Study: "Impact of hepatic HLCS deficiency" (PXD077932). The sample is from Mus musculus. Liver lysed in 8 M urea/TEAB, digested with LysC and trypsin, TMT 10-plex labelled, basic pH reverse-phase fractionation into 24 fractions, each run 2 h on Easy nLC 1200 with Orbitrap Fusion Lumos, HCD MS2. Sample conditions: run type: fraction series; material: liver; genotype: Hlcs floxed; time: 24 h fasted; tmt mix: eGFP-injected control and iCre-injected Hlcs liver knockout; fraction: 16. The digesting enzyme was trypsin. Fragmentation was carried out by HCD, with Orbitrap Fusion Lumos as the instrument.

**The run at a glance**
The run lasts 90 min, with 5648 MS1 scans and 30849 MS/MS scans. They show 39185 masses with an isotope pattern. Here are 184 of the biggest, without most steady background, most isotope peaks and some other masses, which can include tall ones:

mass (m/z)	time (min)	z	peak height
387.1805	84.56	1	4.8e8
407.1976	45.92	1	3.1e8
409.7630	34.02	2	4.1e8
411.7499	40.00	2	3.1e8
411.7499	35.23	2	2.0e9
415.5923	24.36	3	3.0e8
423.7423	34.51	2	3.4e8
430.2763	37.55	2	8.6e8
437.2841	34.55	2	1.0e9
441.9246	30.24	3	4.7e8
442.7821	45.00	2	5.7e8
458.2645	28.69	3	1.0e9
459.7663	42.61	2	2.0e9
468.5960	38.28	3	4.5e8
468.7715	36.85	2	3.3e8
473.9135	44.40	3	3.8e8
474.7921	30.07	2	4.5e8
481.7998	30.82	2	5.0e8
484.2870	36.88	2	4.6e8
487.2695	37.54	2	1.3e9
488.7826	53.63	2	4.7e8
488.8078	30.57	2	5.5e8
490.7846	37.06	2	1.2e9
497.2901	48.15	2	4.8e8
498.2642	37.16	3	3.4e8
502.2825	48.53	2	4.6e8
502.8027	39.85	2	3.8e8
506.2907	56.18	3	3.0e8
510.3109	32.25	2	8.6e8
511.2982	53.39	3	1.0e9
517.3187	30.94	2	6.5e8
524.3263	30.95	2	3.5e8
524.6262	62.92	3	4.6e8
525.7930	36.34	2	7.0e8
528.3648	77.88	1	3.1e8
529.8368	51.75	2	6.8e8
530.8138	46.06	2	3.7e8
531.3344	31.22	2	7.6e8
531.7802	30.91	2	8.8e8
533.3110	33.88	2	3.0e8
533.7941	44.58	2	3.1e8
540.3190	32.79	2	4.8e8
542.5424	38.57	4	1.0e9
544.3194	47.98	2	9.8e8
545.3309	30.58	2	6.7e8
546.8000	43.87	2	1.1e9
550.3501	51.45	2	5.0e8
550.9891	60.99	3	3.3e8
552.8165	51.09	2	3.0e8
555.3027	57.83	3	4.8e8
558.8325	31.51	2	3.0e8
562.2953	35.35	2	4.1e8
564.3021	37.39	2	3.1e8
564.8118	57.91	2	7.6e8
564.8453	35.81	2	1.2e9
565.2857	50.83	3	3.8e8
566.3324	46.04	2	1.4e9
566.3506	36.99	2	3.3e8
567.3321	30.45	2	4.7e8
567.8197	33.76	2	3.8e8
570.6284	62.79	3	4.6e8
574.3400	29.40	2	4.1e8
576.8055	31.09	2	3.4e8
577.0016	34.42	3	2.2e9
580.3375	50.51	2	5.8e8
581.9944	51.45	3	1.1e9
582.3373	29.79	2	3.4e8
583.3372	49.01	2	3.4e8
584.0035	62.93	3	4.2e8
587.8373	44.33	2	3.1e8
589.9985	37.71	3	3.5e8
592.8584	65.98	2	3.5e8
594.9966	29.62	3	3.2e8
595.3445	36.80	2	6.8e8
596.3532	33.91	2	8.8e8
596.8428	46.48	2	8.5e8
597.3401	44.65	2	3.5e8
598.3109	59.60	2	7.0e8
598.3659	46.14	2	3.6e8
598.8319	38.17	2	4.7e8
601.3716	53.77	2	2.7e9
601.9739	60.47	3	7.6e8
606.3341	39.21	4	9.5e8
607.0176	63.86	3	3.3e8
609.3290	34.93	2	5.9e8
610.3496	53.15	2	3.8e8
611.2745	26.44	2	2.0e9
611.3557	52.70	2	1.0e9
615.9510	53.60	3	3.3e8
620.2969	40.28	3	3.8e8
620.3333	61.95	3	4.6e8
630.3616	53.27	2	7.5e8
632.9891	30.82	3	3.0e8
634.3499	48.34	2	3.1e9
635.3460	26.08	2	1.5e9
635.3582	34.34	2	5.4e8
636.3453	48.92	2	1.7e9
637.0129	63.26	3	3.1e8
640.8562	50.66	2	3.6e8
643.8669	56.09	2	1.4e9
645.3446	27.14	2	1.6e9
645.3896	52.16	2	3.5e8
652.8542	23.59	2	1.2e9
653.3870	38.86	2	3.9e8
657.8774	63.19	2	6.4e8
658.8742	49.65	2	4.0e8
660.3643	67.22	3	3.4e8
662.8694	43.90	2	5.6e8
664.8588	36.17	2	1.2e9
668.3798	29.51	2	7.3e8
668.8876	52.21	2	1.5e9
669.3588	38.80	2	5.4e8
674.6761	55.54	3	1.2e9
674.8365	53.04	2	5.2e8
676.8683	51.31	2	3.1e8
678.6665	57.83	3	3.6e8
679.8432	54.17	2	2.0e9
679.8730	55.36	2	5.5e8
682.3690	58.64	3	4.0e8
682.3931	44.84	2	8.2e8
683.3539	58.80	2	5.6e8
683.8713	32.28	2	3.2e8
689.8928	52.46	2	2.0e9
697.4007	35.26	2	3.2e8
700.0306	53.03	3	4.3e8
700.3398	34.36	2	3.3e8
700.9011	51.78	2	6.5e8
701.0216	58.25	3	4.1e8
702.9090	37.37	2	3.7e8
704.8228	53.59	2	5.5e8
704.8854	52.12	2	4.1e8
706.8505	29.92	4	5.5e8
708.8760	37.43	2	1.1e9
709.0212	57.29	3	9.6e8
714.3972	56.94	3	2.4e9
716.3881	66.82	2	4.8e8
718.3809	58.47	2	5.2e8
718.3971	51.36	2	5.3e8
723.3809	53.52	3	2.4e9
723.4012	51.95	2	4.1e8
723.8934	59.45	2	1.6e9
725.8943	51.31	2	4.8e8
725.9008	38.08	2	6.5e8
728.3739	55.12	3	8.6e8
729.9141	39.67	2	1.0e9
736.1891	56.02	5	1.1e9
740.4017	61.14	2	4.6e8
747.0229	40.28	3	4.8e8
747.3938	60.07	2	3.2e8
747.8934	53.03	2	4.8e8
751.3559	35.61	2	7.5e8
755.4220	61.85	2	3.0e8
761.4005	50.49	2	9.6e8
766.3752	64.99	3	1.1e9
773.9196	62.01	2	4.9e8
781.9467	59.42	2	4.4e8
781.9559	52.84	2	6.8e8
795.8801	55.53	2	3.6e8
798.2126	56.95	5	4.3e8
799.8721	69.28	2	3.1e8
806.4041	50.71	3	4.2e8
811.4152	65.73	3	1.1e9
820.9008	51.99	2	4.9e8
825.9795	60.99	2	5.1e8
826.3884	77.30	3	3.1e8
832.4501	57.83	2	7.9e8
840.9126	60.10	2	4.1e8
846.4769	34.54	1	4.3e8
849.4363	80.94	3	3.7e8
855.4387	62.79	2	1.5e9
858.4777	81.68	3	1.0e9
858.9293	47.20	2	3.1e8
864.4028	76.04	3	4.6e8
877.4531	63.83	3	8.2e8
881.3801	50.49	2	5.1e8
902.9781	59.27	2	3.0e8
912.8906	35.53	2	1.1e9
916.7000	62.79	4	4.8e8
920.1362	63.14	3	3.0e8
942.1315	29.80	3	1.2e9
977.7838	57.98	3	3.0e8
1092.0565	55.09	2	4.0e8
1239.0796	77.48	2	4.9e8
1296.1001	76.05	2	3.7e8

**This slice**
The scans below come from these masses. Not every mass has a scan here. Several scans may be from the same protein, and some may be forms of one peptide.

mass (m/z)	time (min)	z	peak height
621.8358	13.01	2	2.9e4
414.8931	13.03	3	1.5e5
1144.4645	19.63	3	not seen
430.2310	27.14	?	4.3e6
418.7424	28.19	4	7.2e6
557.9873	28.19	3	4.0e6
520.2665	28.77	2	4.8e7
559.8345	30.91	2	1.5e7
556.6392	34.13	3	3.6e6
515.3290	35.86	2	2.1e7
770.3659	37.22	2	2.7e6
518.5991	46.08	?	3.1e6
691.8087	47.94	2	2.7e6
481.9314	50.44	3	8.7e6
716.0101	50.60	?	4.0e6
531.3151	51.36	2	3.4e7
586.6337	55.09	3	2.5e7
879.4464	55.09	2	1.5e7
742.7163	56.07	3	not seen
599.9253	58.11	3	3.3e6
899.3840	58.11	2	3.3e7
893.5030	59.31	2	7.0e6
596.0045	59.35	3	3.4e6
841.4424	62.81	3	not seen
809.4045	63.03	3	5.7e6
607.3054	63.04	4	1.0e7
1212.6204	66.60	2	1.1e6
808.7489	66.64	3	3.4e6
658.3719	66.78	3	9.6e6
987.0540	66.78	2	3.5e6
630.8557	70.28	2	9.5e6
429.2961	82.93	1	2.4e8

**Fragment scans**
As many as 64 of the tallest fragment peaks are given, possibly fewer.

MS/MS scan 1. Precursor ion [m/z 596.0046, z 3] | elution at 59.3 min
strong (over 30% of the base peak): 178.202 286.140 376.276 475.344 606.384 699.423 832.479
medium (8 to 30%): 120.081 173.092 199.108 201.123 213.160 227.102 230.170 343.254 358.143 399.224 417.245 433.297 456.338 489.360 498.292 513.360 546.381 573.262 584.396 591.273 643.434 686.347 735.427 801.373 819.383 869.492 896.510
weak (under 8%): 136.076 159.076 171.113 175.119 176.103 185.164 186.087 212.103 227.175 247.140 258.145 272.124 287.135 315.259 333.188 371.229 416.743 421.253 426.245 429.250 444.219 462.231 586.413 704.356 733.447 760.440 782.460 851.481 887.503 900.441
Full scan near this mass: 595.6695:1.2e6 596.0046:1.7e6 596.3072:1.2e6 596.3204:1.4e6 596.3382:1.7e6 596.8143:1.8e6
Identified fragments: tag ion (230.170); a3+ (258.145); b3+ (286.140); int(TGQ) (287.135); int(PEM) (358.143); a4+ (371.229); y1+ (376.276); b4+ (399.224); y5++ (416.743); y2+ (475.344); b5+ (498.292); y3+ (606.384); y4+ (735.427); y5+ (832.479)
Potential peptides: {"GDILVVATGQPEMVK(tmt)": "secure, 99%"}
Protein: C-1-tetrahydrofolate synthase, cytoplasmic (Mthfd1, Q922D8)

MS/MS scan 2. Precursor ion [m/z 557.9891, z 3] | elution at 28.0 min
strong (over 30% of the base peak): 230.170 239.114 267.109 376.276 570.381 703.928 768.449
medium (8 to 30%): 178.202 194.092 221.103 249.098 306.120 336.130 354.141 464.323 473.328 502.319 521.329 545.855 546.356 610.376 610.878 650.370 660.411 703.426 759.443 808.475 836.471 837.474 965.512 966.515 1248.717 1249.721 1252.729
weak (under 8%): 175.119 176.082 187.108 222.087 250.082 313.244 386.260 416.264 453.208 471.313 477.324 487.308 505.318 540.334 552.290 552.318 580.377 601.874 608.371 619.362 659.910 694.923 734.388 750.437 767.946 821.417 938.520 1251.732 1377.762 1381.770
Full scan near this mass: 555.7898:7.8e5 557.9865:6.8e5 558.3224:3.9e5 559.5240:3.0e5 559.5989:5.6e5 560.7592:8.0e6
Identified fragments: tag ion (230.170); a2+ (239.114); b2-H2O+ (249.098); b2+ (267.109); b3-H2O+ (336.130); b3+ (354.141); y1+ (376.276); b4+ (453.208); y4++ (464.323); y2+ (473.328); y5++ (545.855); y3+ (570.381); y6++ (610.376); int(EYK(tmt)) (650.370); y7++ (659.910); y8++ (703.426); y9++ (767.946)
Potential peptides: {"HESVEYK(tmt)PPK(tmt)": "secure, 99%"}
Protein: Ubiquitin carboxyl-terminal hydrolase 15 (Usp15, Q8R5H1)

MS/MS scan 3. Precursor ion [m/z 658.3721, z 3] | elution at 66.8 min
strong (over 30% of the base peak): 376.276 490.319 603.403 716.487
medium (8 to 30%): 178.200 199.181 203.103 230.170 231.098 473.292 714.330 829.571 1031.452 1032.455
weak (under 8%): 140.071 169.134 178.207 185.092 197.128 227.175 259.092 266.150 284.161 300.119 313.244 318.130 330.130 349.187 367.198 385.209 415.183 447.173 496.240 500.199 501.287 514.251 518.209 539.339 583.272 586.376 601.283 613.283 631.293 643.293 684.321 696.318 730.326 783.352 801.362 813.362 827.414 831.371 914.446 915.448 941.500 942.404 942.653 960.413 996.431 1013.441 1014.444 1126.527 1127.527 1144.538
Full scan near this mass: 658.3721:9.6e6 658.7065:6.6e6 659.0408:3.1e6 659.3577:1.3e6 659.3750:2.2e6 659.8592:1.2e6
Identified fragments: int(PV-CO) (169.134); int(SP) (185.092); int(PV) (197.128); int(LL-CO) (199.181); a2+ (203.103); int(LL) (227.175); tag ion (230.170); b2+ (231.098); int(EE) (259.092); int(SPV-H2O) (266.150); int(SPV) (284.161); b3-H2O+ (300.119); b3+ (318.130); int(EEA) (330.130); y1+ (376.276); int(PVST) (385.209); b4+ (415.183); int(STEE) (447.173); y2-NH3+ (473.292); y2+ (490.319); b5-H2O+ (496.240); b5+ (514.251); b6-H2O+ (583.272); y3-NH3+ (586.376); b6+ (601.283); y3+ (603.403); int(PVSTEE) (643.293); b7-H2O+ (684.321); y4+ (716.487); b8-H2O+ (813.362); y5+ (829.571); b8+ (831.371); b9-H2O+ (942.404); y6+ (942.653); b9+ (960.413); b10-H2O+ (1013.441); b10-H2O+ isotope (1014.444); b10+ (1031.452); b10+ isotope (1032.455); b11-H2O+ (1126.527); b11+ (1144.538)
Potential peptides: {"TESPVSTEEALLLINK(tmt)": "secure, 99%"}
Protein: Vascular non-inflammatory molecule 3 (Vnn3, Q9QZ25)

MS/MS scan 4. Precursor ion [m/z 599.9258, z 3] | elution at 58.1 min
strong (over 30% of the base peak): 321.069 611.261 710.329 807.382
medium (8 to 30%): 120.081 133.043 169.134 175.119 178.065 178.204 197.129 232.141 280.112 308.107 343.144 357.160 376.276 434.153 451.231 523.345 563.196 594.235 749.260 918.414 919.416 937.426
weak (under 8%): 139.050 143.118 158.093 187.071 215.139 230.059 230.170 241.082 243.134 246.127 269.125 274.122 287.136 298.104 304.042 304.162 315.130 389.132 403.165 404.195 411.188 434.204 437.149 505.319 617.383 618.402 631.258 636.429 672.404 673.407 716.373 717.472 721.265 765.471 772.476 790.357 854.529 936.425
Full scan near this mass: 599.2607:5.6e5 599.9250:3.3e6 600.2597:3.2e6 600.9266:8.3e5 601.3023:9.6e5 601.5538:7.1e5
Identified fragments: F immonium (120.081); a1+ (133.043); y1-NH3+ (158.093); int(PV-CO) (169.134); y1+ (175.119); int(EG) (187.071); int(PV) (197.129); int(LE-CO) (215.139); int(LE) (243.134); int(C(cam)L-CO) (246.127); int(C(cam)L) (274.122); int(C(cam)F-CO) (280.112); y2-NH3+ (287.136); y2+ (304.162); int(C(cam)F) (308.107); b2+ (321.069); int(PVC(cam)) (357.160); int(C(cam)LE) (403.165); y6++ (404.195); b3+ (434.153); y3-NH3+ (434.204); int(C(cam)FE) (437.149); y3+ (451.231); b4+ (563.196); y4-NH3+ (594.235); y4+ (611.261); y5+ (710.329); a6+ (721.265); b6+ (749.260); y6-NH3+ (790.357); y6+ (807.382); y7-H2O+ (918.414); y7-H2O+ isotope (919.416); y7+ (936.425); y7+ isotope (937.426)
Potential peptides: {"C(cam)C(cam)LEEGLEPVC(cam)FER": "secure, 99%"}
Protein: Flavin-containing monooxygenase 5 (Fmo5, P97872)

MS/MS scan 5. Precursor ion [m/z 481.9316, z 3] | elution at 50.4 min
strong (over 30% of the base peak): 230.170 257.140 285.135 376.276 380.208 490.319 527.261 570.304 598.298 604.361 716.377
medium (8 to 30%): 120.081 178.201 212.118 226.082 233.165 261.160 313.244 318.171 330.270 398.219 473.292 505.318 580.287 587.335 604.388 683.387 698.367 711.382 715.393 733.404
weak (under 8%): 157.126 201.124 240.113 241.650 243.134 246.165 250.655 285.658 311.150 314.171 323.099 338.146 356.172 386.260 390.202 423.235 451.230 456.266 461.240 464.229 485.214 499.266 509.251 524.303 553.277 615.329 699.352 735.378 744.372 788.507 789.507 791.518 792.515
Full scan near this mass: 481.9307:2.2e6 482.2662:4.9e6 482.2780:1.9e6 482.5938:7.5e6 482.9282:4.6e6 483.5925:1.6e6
Identified fragments: F immonium (120.081); tag ion (230.170); int(FL-CO) (233.165); int(LE) (243.134); a2+ (257.140); int(FL) (261.160); b2+ (285.135); int(LEA) (314.171); y1+ (376.276); b3-H2O+ (380.208); int(FLE) (390.202); b3+ (398.219); int(FLEA) (461.240); y2-NH3+ (473.292); y2+ (490.319); a4+ (499.266); b4-H2O+ (509.251); b4+ (527.261); a5+ (570.304); b5-H2O+ (580.287); y3-NH3+ (587.335); b5+ (598.298); y3+ (604.361); a6+ (683.387); b6+ (711.382); y4-H2O+ (715.393); y4-NH3+ (716.377); y4+ (733.404)
Potential peptides: {"HFLEAIENNK(tmt)": "secure, 99%"}
Protein: Zinc finger CCCH domain-containing protein 15 (Zc3h15, Q3TIV5)

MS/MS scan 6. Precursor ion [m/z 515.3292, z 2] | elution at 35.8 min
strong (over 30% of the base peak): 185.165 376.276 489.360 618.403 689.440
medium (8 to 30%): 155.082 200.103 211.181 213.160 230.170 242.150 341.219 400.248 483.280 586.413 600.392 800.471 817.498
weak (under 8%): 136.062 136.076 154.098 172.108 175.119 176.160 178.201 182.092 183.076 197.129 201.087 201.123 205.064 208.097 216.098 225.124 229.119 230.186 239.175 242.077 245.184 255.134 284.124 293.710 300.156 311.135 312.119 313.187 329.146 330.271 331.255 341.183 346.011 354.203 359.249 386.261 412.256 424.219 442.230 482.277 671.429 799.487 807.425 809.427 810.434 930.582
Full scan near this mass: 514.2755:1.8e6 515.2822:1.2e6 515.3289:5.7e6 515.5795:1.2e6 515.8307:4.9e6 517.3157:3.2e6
Identified fragments: int(QA-CO) (172.108); int(AE-H2O) (183.076); a2+ (185.165); int(QA) (200.103); int(AE) (201.087); b2+ (213.160); tag ion (230.170); int(LQ) (242.150); int(QAE-H2O) (311.135); int(LQA) (313.187); int(QAE) (329.146); b3+ (341.219); y1-NH3+ (359.249); y1+ (376.276); y5-H2O++ (400.248); b4+ (412.256); int(LQAE) (442.230); y2+ (489.360); y3-H2O+ (600.392); y3+ (618.403); y4-H2O+ (671.429); y4+ (689.440); y5-H2O+ (799.487); y5-NH3+ (800.471); y5+ (817.498); y6+ (930.582)
Potential peptides: {"VLQAELK(tmt)": "secure, 99%"}
Protein: Acetyl-CoA carboxylase 1 (Acaca, Q5SWU9)

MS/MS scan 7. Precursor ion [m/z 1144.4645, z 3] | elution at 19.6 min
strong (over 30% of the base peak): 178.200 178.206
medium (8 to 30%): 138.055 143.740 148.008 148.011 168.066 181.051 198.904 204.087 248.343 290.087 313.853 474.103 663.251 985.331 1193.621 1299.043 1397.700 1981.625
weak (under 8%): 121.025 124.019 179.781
Identified fragments: none
Potential peptides: no peptide assigned

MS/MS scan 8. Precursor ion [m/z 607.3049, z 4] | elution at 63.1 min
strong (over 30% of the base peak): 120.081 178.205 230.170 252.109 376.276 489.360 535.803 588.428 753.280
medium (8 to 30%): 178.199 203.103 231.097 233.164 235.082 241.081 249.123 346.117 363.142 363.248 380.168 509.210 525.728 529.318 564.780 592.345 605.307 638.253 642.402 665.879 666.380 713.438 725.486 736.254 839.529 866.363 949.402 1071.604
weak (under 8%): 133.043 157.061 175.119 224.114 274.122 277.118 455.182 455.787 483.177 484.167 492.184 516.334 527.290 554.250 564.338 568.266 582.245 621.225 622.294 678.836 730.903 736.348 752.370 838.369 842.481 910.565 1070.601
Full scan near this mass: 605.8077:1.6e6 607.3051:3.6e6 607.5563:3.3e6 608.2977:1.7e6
Identified fragments: F immonium (120.081); C(cam) immonium (133.043); int(TE-CO) (203.103); a2+ (224.114); tag ion (230.170); int(TE) (231.097); b2-NH3+ (235.082); int(EF-CO) (249.123); b2+ (252.109); int(LC(cam)) (274.122); int(EF) (277.118); int(C(cam)AN) (346.117); b3-NH3+ (363.142); y4++ (363.248); y1+ (376.276); b3+ (380.168); y6++ (455.787); int(C(cam)ANH) (483.177); y2+ (489.360); b4-NH3+ (492.184); b4+ (509.210); y7-NH3++ (527.290); y7++ (535.803); y3+ (588.428); y8++ (592.345); b5-NH3+ (621.225); b5+ (638.253); y9++ (665.879); y9++ isotope (666.380); y4+ (725.486); b6-NH3+ (736.254); b6+ (753.280); a7+ (838.369); y5+ (839.529); b7+ (866.363); y6+ (910.565); b8-H2O+ (949.402); y7+ (1070.601); y7+ isotope (1071.604)
Potential peptides: {"NHQEEDLTEFLC(cam)ANHVLK(tmt)": "secure, 99%"}
Protein: Protein canopy homolog 3 (Cnpy3, Q9DAU1)

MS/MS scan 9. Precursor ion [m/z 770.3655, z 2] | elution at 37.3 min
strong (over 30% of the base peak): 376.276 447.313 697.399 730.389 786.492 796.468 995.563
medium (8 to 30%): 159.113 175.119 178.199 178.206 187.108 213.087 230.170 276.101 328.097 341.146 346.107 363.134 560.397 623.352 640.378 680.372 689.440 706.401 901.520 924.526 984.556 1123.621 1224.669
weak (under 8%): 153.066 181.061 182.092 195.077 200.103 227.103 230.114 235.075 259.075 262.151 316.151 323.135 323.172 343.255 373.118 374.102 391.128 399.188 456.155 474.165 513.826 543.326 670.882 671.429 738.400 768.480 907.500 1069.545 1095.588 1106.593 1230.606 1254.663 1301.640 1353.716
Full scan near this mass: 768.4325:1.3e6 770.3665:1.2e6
Identified fragments: tag ion (230.170); b3-H2O+ (346.107); int(SM(ox)Q) (363.134); y1+ (376.276); int(QM(ox)D) (391.128); y2+ (447.313); b4-H2O+ (474.165); y3+ (560.397); y4-H2O+ (671.429); y4+ (689.440); y5-H2O+ (768.480); y5+ (786.492); y6+ (901.520); y7-CH4SO+ (984.556)
Potential peptides: {"(ac)-SSM(ox)QM(ox)DPELAK(tmt)": "secure, 99%"}
Protein: Protein AAR2 homolog (Aar2, Q9D2V5)

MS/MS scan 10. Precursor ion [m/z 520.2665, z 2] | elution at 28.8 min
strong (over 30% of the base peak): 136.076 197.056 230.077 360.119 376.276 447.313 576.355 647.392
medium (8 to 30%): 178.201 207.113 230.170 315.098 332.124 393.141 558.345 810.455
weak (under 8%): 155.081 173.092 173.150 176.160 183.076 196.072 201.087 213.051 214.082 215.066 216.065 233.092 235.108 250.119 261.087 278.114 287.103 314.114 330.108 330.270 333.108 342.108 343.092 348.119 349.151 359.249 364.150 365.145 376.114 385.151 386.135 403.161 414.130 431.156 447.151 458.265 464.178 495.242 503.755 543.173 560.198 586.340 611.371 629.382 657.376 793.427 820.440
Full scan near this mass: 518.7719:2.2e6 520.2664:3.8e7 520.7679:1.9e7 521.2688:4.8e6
Identified fragments: none
Potential peptides: not identified

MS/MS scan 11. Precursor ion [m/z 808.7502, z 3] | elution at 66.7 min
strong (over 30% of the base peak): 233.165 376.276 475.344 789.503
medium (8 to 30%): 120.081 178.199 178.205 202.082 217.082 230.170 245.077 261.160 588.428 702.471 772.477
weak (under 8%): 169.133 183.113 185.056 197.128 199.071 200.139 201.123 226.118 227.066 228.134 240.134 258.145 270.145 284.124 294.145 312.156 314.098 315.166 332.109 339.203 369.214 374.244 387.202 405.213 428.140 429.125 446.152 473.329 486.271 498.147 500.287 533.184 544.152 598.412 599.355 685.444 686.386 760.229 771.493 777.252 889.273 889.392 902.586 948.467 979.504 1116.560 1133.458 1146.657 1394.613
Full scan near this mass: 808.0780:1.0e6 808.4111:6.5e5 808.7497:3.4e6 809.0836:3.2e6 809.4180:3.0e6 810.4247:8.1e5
Identified fragments: F immonium (120.081); int(IS-H2O) (183.113); int(SE-H2O) (199.071); int(NL-CO) (200.139); int(IS) (201.123); int(NS) (202.082); int(SE) (217.082); int(ED-H2O) (227.066); int(NL) (228.134); tag ion (230.170); a2+ (233.165); int(IGS-H2O) (240.134); int(ED) (245.077); int(IGS) (258.145); b2+ (261.160); int(SED-H2O) (314.098); int(ISN) (315.166); int(SED) (332.109); b3+ (374.244); y1+ (376.276); int(SEDN) (446.152); y2+ (475.344); b5-H2O+ (500.287); y3+ (588.428); b6-H2O+ (599.355); y4-NH3+ (685.444); b7-H2O+ (686.386); y4+ (702.471); y5-H2O+ (771.493); y5-NH3+ (772.477); y5+ (789.503); y6+ (902.586); b9+ (948.467); y8+ (1146.657)
Potential peptides: {"FIIGSVSEDNSEDEISNLVK(tmt)": "secure, 99%"}
Protein: Acetyl-CoA carboxylase 1 (Acaca, Q5SWU9)

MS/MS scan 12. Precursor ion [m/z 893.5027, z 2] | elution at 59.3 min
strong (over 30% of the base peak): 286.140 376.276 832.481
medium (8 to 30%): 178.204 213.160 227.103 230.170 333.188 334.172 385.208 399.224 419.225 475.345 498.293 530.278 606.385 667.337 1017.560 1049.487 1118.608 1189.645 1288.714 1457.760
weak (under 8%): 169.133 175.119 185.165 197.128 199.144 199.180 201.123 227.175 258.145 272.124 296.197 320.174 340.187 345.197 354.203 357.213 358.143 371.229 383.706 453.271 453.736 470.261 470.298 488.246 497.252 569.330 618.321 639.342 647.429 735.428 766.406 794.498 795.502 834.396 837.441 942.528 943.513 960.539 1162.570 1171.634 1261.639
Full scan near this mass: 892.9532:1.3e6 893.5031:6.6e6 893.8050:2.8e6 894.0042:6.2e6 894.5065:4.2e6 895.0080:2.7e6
The same neutral mass as scan 1, at another charge and at about the same time. Shared peaks include that scan's b3+, b4+, b5+, y1+, y2+, y3+, y4+ and y5+.
Identified fragments: int(LV-CO) (185.165); int(VV) (199.144); int(IL-CO) (199.180); int(LV) (213.160); int(PE) (227.103); int(IL) (227.175); tag ion (230.170); a3+ (258.145); b3+ (286.140); int(PEM) (358.143); a4+ (371.229); y1+ (376.276); b4+ (399.224); a5+ (470.298); y2+ (475.345); b5+ (498.293); y3+ (606.385); y4+ (735.428); y5+ (832.481); y6-H2O+ (942.528); y6-NH3+ (943.513); y6+ (960.539); y7+ (1017.560); y8+ (1118.608); y9-H2O+ (1171.634); y9+ (1189.645); y10+ (1288.714)
Potential peptides: {"GDILVVATGQPEMVK(tmt)": "secure, 99%"}
Protein: C-1-tetrahydrofolate synthase, cytoplasmic (Mthfd1, Q922D8)

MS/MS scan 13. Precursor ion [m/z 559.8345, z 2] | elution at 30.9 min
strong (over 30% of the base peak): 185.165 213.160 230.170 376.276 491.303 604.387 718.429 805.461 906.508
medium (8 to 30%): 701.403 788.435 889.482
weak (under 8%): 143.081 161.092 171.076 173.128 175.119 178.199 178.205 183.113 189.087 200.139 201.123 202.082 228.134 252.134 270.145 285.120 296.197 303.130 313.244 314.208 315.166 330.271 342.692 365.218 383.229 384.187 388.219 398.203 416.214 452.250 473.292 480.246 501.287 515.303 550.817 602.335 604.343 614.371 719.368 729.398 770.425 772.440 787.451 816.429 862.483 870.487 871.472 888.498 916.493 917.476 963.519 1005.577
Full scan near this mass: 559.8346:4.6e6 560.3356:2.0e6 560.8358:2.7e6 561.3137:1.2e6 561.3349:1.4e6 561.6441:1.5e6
Identified fragments: int(TS-CO) (161.092); int(TS-H2O) (171.076); int(VT-CO) (173.128); int(VT-H2O) (183.113); a2+ (185.165); int(TS) (189.087); int(NL-CO) (200.139); int(VT) (201.123); int(SN) (202.082); b2+ (213.160); int(NL) (228.134); tag ion (230.170); int(TSN-H2O) (285.120); b3-H2O+ (296.197); int(TSN) (303.130); b3+ (314.208); int(SNL) (315.166); y1+ (376.276); b4-H2O+ (383.229); int(TSNL) (416.214); y2-H2O+ (473.292); y2+ (491.303); y3+ (604.387); y4-NH3+ (701.403); y4+ (718.429); y5-H2O+ (787.451); y5-NH3+ (788.435); y5+ (805.461); y6-H2O+ (888.498); y6-NH3+ (889.482); y6+ (906.508); y7+ (1005.577)
Potential peptides: {"IVTSNLDK(tmt)": "secure, 99%"}
Protein: Transmembrane protein 214 (Tmem214, Q8BM55)

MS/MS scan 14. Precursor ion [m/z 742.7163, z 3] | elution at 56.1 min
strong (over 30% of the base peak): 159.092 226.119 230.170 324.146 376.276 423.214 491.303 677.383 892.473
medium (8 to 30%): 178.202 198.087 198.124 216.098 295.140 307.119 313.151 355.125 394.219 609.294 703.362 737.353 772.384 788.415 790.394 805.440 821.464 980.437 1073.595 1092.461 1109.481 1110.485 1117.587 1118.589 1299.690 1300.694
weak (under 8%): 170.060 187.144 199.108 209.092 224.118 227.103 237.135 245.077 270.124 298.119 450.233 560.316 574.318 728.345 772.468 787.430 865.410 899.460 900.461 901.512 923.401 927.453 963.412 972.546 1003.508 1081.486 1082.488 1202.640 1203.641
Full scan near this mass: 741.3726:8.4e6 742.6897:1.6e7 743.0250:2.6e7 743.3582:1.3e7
Identified fragments: W immonium (159.092); y4++ (224.118); tag ion (230.170); y5+ (560.316); b3+ (574.318); b4+ (703.362); b5-H2O+ (772.384); y7+ (772.468); b5+ (790.394); a6+ (899.460); a6+ isotope (900.461); y8+ (901.512); b6+ (927.453); y9+ (972.546); y10+ (1073.595); y11+ (1202.640); y11+ isotope (1203.641); y12+ (1299.690)
Potential peptides: {"(tmt)-GTWESHPETAELVLSQGR": "probable, 90%"}
Protein: Guanine nucleotide-binding protein-like 1 (Gnl1, P36916)

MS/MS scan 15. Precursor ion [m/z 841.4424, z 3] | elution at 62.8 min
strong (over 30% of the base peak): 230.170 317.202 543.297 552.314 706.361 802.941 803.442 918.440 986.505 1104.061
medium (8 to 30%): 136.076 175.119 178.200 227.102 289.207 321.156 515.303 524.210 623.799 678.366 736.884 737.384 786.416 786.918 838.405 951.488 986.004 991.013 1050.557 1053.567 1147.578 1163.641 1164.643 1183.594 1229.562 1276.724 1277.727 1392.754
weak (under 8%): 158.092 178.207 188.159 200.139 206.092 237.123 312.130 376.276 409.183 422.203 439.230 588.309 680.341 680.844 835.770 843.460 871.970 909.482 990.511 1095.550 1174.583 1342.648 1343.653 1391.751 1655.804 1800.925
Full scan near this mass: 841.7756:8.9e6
Identified fragments: Y immonium (136.076); y1-NH3+ (158.092); y1+ (175.119); int(PE) (227.102); tag ion (230.170); a1+ (289.207); b1+ (317.202); y2-NH3+ (321.156); y3-NH3+ (422.203); y3+ (439.230); a3+ (515.303); b3+ (543.297); y4+ (552.314); b9++ (623.799); a4+ (678.366); b10++ (680.341); b10++ isotope (680.844); b4+ (706.361); b11++ (736.884); b11++ isotope (737.384); b12++ (786.416); b12++ isotope (786.918); y14++ (802.941); y14++ isotope (803.442); precursor-NH3+++ (835.770); y7+ (838.405); b6+ (918.440); y8+ (951.488); b16++ (986.004); y17++ (990.511); y9+ (1050.557); y10+ (1163.641); y10+ isotope (1164.643); b9-NH3+ (1229.562); y11+ (1276.724); y11+ isotope (1277.727); b10-NH3+ (1342.648); b10-NH3+ isotope (1343.653); y12+ (1391.751)
Potential peptides: {"(tmt)-SPEYPDGRDIIVIGNDITYR": "secure, 99%"}
Protein: Acetyl-CoA carboxylase 1 (Acaca, Q5SWU9)

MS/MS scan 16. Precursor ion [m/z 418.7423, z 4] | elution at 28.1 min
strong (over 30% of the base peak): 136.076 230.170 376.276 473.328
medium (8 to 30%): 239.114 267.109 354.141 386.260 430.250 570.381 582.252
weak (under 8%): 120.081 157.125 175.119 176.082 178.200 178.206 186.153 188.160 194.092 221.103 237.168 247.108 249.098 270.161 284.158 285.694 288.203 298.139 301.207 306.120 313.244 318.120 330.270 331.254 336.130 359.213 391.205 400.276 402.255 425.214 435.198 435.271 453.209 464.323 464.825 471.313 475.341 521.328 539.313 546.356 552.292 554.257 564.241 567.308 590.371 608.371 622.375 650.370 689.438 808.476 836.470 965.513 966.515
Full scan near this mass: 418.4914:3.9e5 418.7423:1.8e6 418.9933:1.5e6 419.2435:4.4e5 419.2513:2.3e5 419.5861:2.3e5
The same neutral mass as scan 2, in a different charge state and at about the same time. The peaks in common include scan 2's b2+, b3+, b4+, y1+, y2+, y3+ and y4++.
Identified fragments: Y immonium (136.076); tag ion (230.170); y2++ (237.168); a2+ (239.114); b2-H2O+ (249.098); b2+ (267.109); y3++ (285.694); b3-H2O+ (336.130); b3+ (354.141); y1+ (376.276); a4+ (425.214); b4-H2O+ (435.198); b4+ (453.209); y4++ (464.323); y2+ (473.328); int(YK(tmt)) (521.328); a5+ (554.257); b5-H2O+ (564.241); y3+ (570.381); b5+ (582.252); int(EYK(tmt)) (650.370)
Potential peptides: {"HESVEYK(tmt)PPK(tmt)": "secure, 99%"}
Protein: Ubiquitin carboxyl-terminal hydrolase 15 (Usp15, Q8R5H1)

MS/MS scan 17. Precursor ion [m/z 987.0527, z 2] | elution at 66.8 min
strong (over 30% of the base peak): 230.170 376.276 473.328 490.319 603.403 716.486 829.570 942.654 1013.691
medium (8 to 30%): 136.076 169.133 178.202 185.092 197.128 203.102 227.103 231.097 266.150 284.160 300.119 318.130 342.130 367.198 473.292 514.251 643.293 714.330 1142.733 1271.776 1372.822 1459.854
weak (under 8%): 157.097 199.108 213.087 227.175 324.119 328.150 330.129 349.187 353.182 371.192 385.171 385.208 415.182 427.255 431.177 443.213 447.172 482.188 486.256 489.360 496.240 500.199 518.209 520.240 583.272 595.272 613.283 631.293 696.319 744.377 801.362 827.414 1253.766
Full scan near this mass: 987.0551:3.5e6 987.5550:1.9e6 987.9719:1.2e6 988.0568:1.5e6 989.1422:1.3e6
The same neutral mass as scan 3, at another charge and at about the same time. Shared peaks include scan 3's b4+, b5+, y1+, y2+, y3+, y4+, y5+ and y6+.
Identified fragments: int(SP-CO) (157.097); int(PV-CO) (169.133); int(SP) (185.092); int(PV) (197.128); a2+ (203.102); b2-H2O+ (213.087); int(LL) (227.175); tag ion (230.170); b2+ (231.097); int(SPV-H2O) (266.150); int(SPV) (284.160); b3-H2O+ (300.119); b3+ (318.130); int(EEA) (330.129); int(SPVS) (371.192); y1+ (376.276); int(PVST) (385.208); b4+ (415.182); int(EALL) (427.255); int(TEEA) (431.177); int(EEAL) (443.213); int(STEE) (447.172); y2-NH3+ (473.292); a5+ (486.256); y2+ (490.319); b5-H2O+ (496.240); b5+ (514.251); b6-H2O+ (583.272); y3+ (603.403); int(PVSTEE) (643.293); y4+ (716.486); y5+ (829.570); y6+ (942.654); y7+ (1013.691); y8+ (1142.733); y9-H2O+ (1253.766); y9+ (1271.776); y10+ (1372.822); y11+ (1459.854)
Potential peptides: {"TESPVSTEEALLLINK(tmt)": "secure, 99%"}
Protein: Vascular non-inflammatory molecule 3 (Vnn3, Q9QZ25)

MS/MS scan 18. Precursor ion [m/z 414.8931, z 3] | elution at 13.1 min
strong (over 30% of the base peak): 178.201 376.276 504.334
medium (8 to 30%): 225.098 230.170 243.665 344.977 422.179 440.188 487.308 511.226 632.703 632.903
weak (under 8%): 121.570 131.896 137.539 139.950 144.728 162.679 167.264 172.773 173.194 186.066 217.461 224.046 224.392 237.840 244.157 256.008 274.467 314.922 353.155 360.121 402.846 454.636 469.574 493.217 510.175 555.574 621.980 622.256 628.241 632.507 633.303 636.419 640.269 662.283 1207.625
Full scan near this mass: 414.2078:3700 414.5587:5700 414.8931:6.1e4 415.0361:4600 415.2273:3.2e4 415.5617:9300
Identified fragments: b2+ (225.098); tag ion (230.170); y2-NH3++ (244.157); b4+ (353.155); y1+ (376.276); b5-H2O+ (422.179); b5+ (440.188); y2-NH3+ (487.308); b6-H2O+ (493.217); y2+ (504.334); b6+ (511.226); b7-H2O+ (622.256); b7+ (640.269)
Potential peptides: {"HSGASAEVQK(tmt)": "secure, 99%"}
Protein: DnaJ homolog subfamily C member 7 (Dnajc7, Q9QYI3)

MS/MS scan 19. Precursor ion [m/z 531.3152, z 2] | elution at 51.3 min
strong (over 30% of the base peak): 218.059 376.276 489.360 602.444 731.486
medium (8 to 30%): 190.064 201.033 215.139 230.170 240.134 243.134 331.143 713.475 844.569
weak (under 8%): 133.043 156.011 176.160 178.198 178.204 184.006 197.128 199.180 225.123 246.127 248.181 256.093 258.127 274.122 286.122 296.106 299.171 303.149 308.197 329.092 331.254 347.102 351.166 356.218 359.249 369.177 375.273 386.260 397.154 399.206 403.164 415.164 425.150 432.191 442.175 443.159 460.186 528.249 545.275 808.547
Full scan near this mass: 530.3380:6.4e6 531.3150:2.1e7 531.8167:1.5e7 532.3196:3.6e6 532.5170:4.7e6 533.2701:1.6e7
Identified fragments: C(cam) immonium (133.043); a2+ (190.064); int(LE-CO) (215.139); b2+ (218.059); int(LE-H2O) (225.123); tag ion (230.170); int(LE) (243.134); int(C(cam)L-CO) (246.127); int(C(cam)L) (274.122); a3+ (303.149); b3+ (331.143); int(LEL) (356.218); y1-NH3+ (359.249); y1+ (376.276); int(C(cam)LE) (403.164); a4+ (432.191); b4-H2O+ (442.175); b4+ (460.186); y2+ (489.360); y3+ (602.444); y4-H2O+ (713.475); y4+ (731.486); y5+ (844.569)
Potential peptides: {"GC(cam)LELIK(tmt)": "secure, 98%"}
Protein: C-1-tetrahydrofolate synthase, cytoplasmic (Mthfd1, Q922D8)

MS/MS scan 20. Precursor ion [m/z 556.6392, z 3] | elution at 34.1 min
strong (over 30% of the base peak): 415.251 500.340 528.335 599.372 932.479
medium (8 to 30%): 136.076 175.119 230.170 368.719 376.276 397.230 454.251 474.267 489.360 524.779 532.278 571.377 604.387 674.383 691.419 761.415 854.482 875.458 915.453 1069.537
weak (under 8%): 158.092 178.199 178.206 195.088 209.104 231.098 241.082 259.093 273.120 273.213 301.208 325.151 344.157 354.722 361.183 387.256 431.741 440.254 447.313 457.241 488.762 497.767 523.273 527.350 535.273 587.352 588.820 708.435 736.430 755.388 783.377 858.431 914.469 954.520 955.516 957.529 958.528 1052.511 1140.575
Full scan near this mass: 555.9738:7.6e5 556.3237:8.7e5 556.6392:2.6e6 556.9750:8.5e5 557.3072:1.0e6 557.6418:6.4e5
Identified fragments: y1-NH3+ (158.092); y1+ (175.119); int(HG) (195.088); int(AH) (209.104); tag ion (230.170); y2-NH3+ (273.120); a1+ (273.213); b1+ (301.208); y3-NH3+ (344.157); y3+ (361.183); b5++ (368.719); a2+ (387.256); b6++ (397.230); b2+ (415.251); b7++ (454.251); y4-NH3+ (457.241); y4+ (474.267); b8-H2O++ (488.762); b8++ (497.767); a3+ (500.340); b3+ (528.335); b9-H2O++ (532.278); y10++ (535.273); a4+ (571.377); y5+ (587.352); b10-H2O++ (588.820); b4+ (599.372); y6+ (674.383); a5+ (708.435); b5+ (736.430); y7+ (761.415); y8-NH3+ (858.431); y8+ (875.458); y9-H2O+ (914.469); y9-NH3+ (915.453); y9+ (932.479); y10-NH3+ (1052.511); y10+ (1069.537); y11+ (1140.575)
Potential peptides: {"(tmt)-ANIAHGNSSIIADR": "secure, 99%"}
Protein: C-1-tetrahydrofolate synthase, cytoplasmic (Mthfd1, Q922D8)

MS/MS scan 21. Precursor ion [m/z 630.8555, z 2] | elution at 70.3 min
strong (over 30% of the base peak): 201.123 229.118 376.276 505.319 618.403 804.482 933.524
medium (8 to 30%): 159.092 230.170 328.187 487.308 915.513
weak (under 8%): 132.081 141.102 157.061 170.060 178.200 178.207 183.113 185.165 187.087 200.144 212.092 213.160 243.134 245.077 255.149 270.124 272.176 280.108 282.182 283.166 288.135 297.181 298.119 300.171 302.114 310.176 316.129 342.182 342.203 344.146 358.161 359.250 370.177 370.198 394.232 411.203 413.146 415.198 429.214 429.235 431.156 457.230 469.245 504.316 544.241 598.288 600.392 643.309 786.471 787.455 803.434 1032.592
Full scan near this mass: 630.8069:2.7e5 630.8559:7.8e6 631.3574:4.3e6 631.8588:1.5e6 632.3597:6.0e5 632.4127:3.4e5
Identified fragments: W immonium (159.092); int(LV-CO) (185.165); a2+ (201.123); int(LV) (213.160); b2+ (229.118); tag ion (230.170); int(LE) (243.134); int(WL-CO) (272.176); int(EW-CO) (288.135); int(EW-H2O) (298.119); int(WL) (300.171); b3-H2O+ (310.176); int(EW) (316.129); b3+ (328.187); int(LVE) (342.203); y1-NH3+ (359.250); y1+ (376.276); y4-NH3++ (394.232); int(EWL-H2O) (411.203); int(VEW) (415.198); int(EWL) (429.214); a4+ (429.235); b4+ (457.230); y2-H2O+ (487.308); y2+ (505.319); y3-H2O+ (600.392); y3+ (618.403); b5+ (643.309); y4-H2O+ (786.471); y4-NH3+ (787.455); y4+ (804.482); y5-H2O+ (915.513); y5+ (933.524); y6+ (1032.592)
Potential peptides: {"DLVEWLEK(tmt)": "secure, 99%"}
Protein: Acetyl-CoA carboxylase 1 (Acaca, Q5SWU9)

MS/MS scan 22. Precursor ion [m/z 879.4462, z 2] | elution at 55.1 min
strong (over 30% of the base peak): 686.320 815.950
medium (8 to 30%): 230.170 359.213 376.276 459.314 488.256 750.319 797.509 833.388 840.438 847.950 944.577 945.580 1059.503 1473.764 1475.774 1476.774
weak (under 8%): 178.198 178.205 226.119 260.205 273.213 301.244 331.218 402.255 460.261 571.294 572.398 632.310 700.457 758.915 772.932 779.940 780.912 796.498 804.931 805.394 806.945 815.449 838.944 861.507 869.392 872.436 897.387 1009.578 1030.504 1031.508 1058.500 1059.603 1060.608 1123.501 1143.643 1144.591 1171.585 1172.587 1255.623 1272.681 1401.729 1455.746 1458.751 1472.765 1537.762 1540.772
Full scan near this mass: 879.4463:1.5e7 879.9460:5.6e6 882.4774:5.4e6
Identified fragments: tag ion (230.170); a1+ (331.218); b1+ (359.213); y1+ (376.276); y2-CH4SO+ (459.314); a2+ (460.261); b2+ (488.256); b3-CH4SO+ (571.294); y3-CH4SO+ (572.398); b4-CH4SO+ (686.320); y4-CH4SO+ (700.457); b4+ (750.319); y5-CH4SO+ (797.509); b5-CH4SO+ (833.388); y5+ (861.507); a5+ (869.392); b5+ (897.387); y6-CH4SO+ (944.577); b7-CH4SO+ (1058.500); y7-CH4SO+ (1059.603); b8-CH4SO+ (1171.585)
Potential peptides: {"(tmt)-EEM(ox)DFPQLM(ox)K(tmt)": "probable, 90%"}
Protein: Eukaryotic translation initiation factor 3 subunit D (Eif3d, O70194)

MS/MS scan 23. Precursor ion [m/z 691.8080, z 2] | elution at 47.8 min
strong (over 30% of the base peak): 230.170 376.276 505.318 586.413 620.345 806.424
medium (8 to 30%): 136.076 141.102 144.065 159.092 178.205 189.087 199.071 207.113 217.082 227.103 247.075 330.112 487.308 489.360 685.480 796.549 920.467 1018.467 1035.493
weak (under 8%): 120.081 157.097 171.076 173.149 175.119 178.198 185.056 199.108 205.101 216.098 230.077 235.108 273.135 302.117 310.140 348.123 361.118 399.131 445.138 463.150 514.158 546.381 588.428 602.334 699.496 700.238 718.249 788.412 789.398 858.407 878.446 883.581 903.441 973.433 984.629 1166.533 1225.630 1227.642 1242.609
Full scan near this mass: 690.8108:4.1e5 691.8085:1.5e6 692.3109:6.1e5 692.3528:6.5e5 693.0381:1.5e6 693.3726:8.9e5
Identified fragments: W immonium (159.092); a2+ (189.087); b2-H2O+ (199.071); b2+ (217.082); int(DN) (230.077); tag ion (230.170); int(MD) (247.075); b3-H2O+ (330.112); b3+ (348.123); int(MDN) (361.118); y1+ (376.276); b4-H2O+ (445.138); b4+ (463.150); y2-H2O+ (487.308); y2+ (505.318); y3-H2O+ (602.334); y3+ (620.345); y4-H2O+ (788.412); y4-NH3+ (789.398); y4+ (806.424); y5-NH3+ (903.441); y5+ (920.467); y6-NH3+ (1018.467); y6+ (1035.493); y7+ (1166.533)
Potential peptides: {"DTMDNWDEK(tmt)": "secure, 99%"}
Protein: Zinc finger CCCH domain-containing protein 15 (Zc3h15, Q3TIV5)

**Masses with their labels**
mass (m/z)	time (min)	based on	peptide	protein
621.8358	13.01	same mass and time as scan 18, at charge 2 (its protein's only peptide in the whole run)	HSGASAEVQK(tmt)	Dnajc7 (rests on one peptide)
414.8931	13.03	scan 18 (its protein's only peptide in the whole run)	HSGASAEVQK(tmt)	Dnajc7 (rests on one peptide)
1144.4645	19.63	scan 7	unlabelled	-
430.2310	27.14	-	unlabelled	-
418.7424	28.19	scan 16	HESVEYK(tmt)PPK(tmt)	Usp15
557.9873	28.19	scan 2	HESVEYK(tmt)PPK(tmt)	Usp15
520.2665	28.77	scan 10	unlabelled	-
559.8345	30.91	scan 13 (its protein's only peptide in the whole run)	IVTSNLDK(tmt)	Tmem214 (rests on one peptide)
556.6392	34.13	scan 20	(tmt)-ANIAHGNSSIIADR	Mthfd1
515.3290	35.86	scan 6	VLQAELK(tmt)	Acaca
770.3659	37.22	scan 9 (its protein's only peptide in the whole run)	(ac)-SSM(ox)QM(ox)DPELAK(tmt)	Aar2 (rests on one peptide)
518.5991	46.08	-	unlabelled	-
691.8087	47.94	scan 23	DTMDNWDEK(tmt)	Zc3h15
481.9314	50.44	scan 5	HFLEAIENNK(tmt)	Zc3h15
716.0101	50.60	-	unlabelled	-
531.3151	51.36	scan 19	GC(cam)LELIK(tmt)	Mthfd1
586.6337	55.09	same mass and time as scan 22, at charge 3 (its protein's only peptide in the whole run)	(tmt)-EEM(ox)DFPQLM(ox)K(tmt)	Eif3d (rests on one peptide)
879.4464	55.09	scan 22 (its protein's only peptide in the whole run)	(tmt)-EEM(ox)DFPQLM(ox)K(tmt)	Eif3d (rests on one peptide)
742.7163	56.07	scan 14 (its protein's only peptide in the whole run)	(tmt)-GTWESHPETAELVLSQGR	Gnl1 (rests on one peptide)
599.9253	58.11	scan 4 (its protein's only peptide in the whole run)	C(cam)C(cam)LEEGLEPVC(cam)FER	Fmo5 (rests on one peptide)
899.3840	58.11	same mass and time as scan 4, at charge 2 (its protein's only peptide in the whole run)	C(cam)C(cam)LEEGLEPVC(cam)FER	Fmo5 (rests on one peptide)
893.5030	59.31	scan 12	GDILVVATGQPEMVK(tmt)	Mthfd1
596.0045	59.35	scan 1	GDILVVATGQPEMVK(tmt)	Mthfd1
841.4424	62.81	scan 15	(tmt)-SPEYPDGRDIIVIGNDITYR	Acaca
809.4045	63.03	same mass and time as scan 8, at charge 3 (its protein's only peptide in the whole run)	NHQEEDLTEFLC(cam)ANHVLK(tmt)	Cnpy3 (rests on one peptide)
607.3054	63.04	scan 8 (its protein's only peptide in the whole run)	NHQEEDLTEFLC(cam)ANHVLK(tmt)	Cnpy3 (rests on one peptide)
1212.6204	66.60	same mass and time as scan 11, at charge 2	FIIGSVSEDNSEDEISNLVK(tmt)	Acaca
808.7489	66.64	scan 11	FIIGSVSEDNSEDEISNLVK(tmt)	Acaca
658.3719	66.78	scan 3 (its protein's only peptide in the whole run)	TESPVSTEEALLLINK(tmt)	Vnn3 (rests on one peptide)
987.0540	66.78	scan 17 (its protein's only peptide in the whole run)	TESPVSTEEALLLINK(tmt)	Vnn3 (rests on one peptide)
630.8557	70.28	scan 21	DLVEWLEK(tmt)	Acaca
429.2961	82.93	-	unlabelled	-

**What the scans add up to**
- Scans 1, 12, 19 and 20: 3 peptides of C-1-tetrahydrofolate synthase, cytoplasmic (Mthfd1, Q922D8). These scans cover residues 151-157, 209-223 and 640-653 of its 935 residues.
- Scans 5 and 23: 2 peptides of Zinc finger CCCH domain-containing protein 15 (Zc3h15, Q3TIV5). These scans cover residues 148-156 and 182-191 of its 426 residues.
- Scans 6, 11, 15 and 21: 4 peptides of Acetyl-CoA carboxylase 1 (Acaca, Q5SWU9). These scans cover residues 19-38, 1507-1513, 1667-1686 and 2268-2275 of its 2345 residues.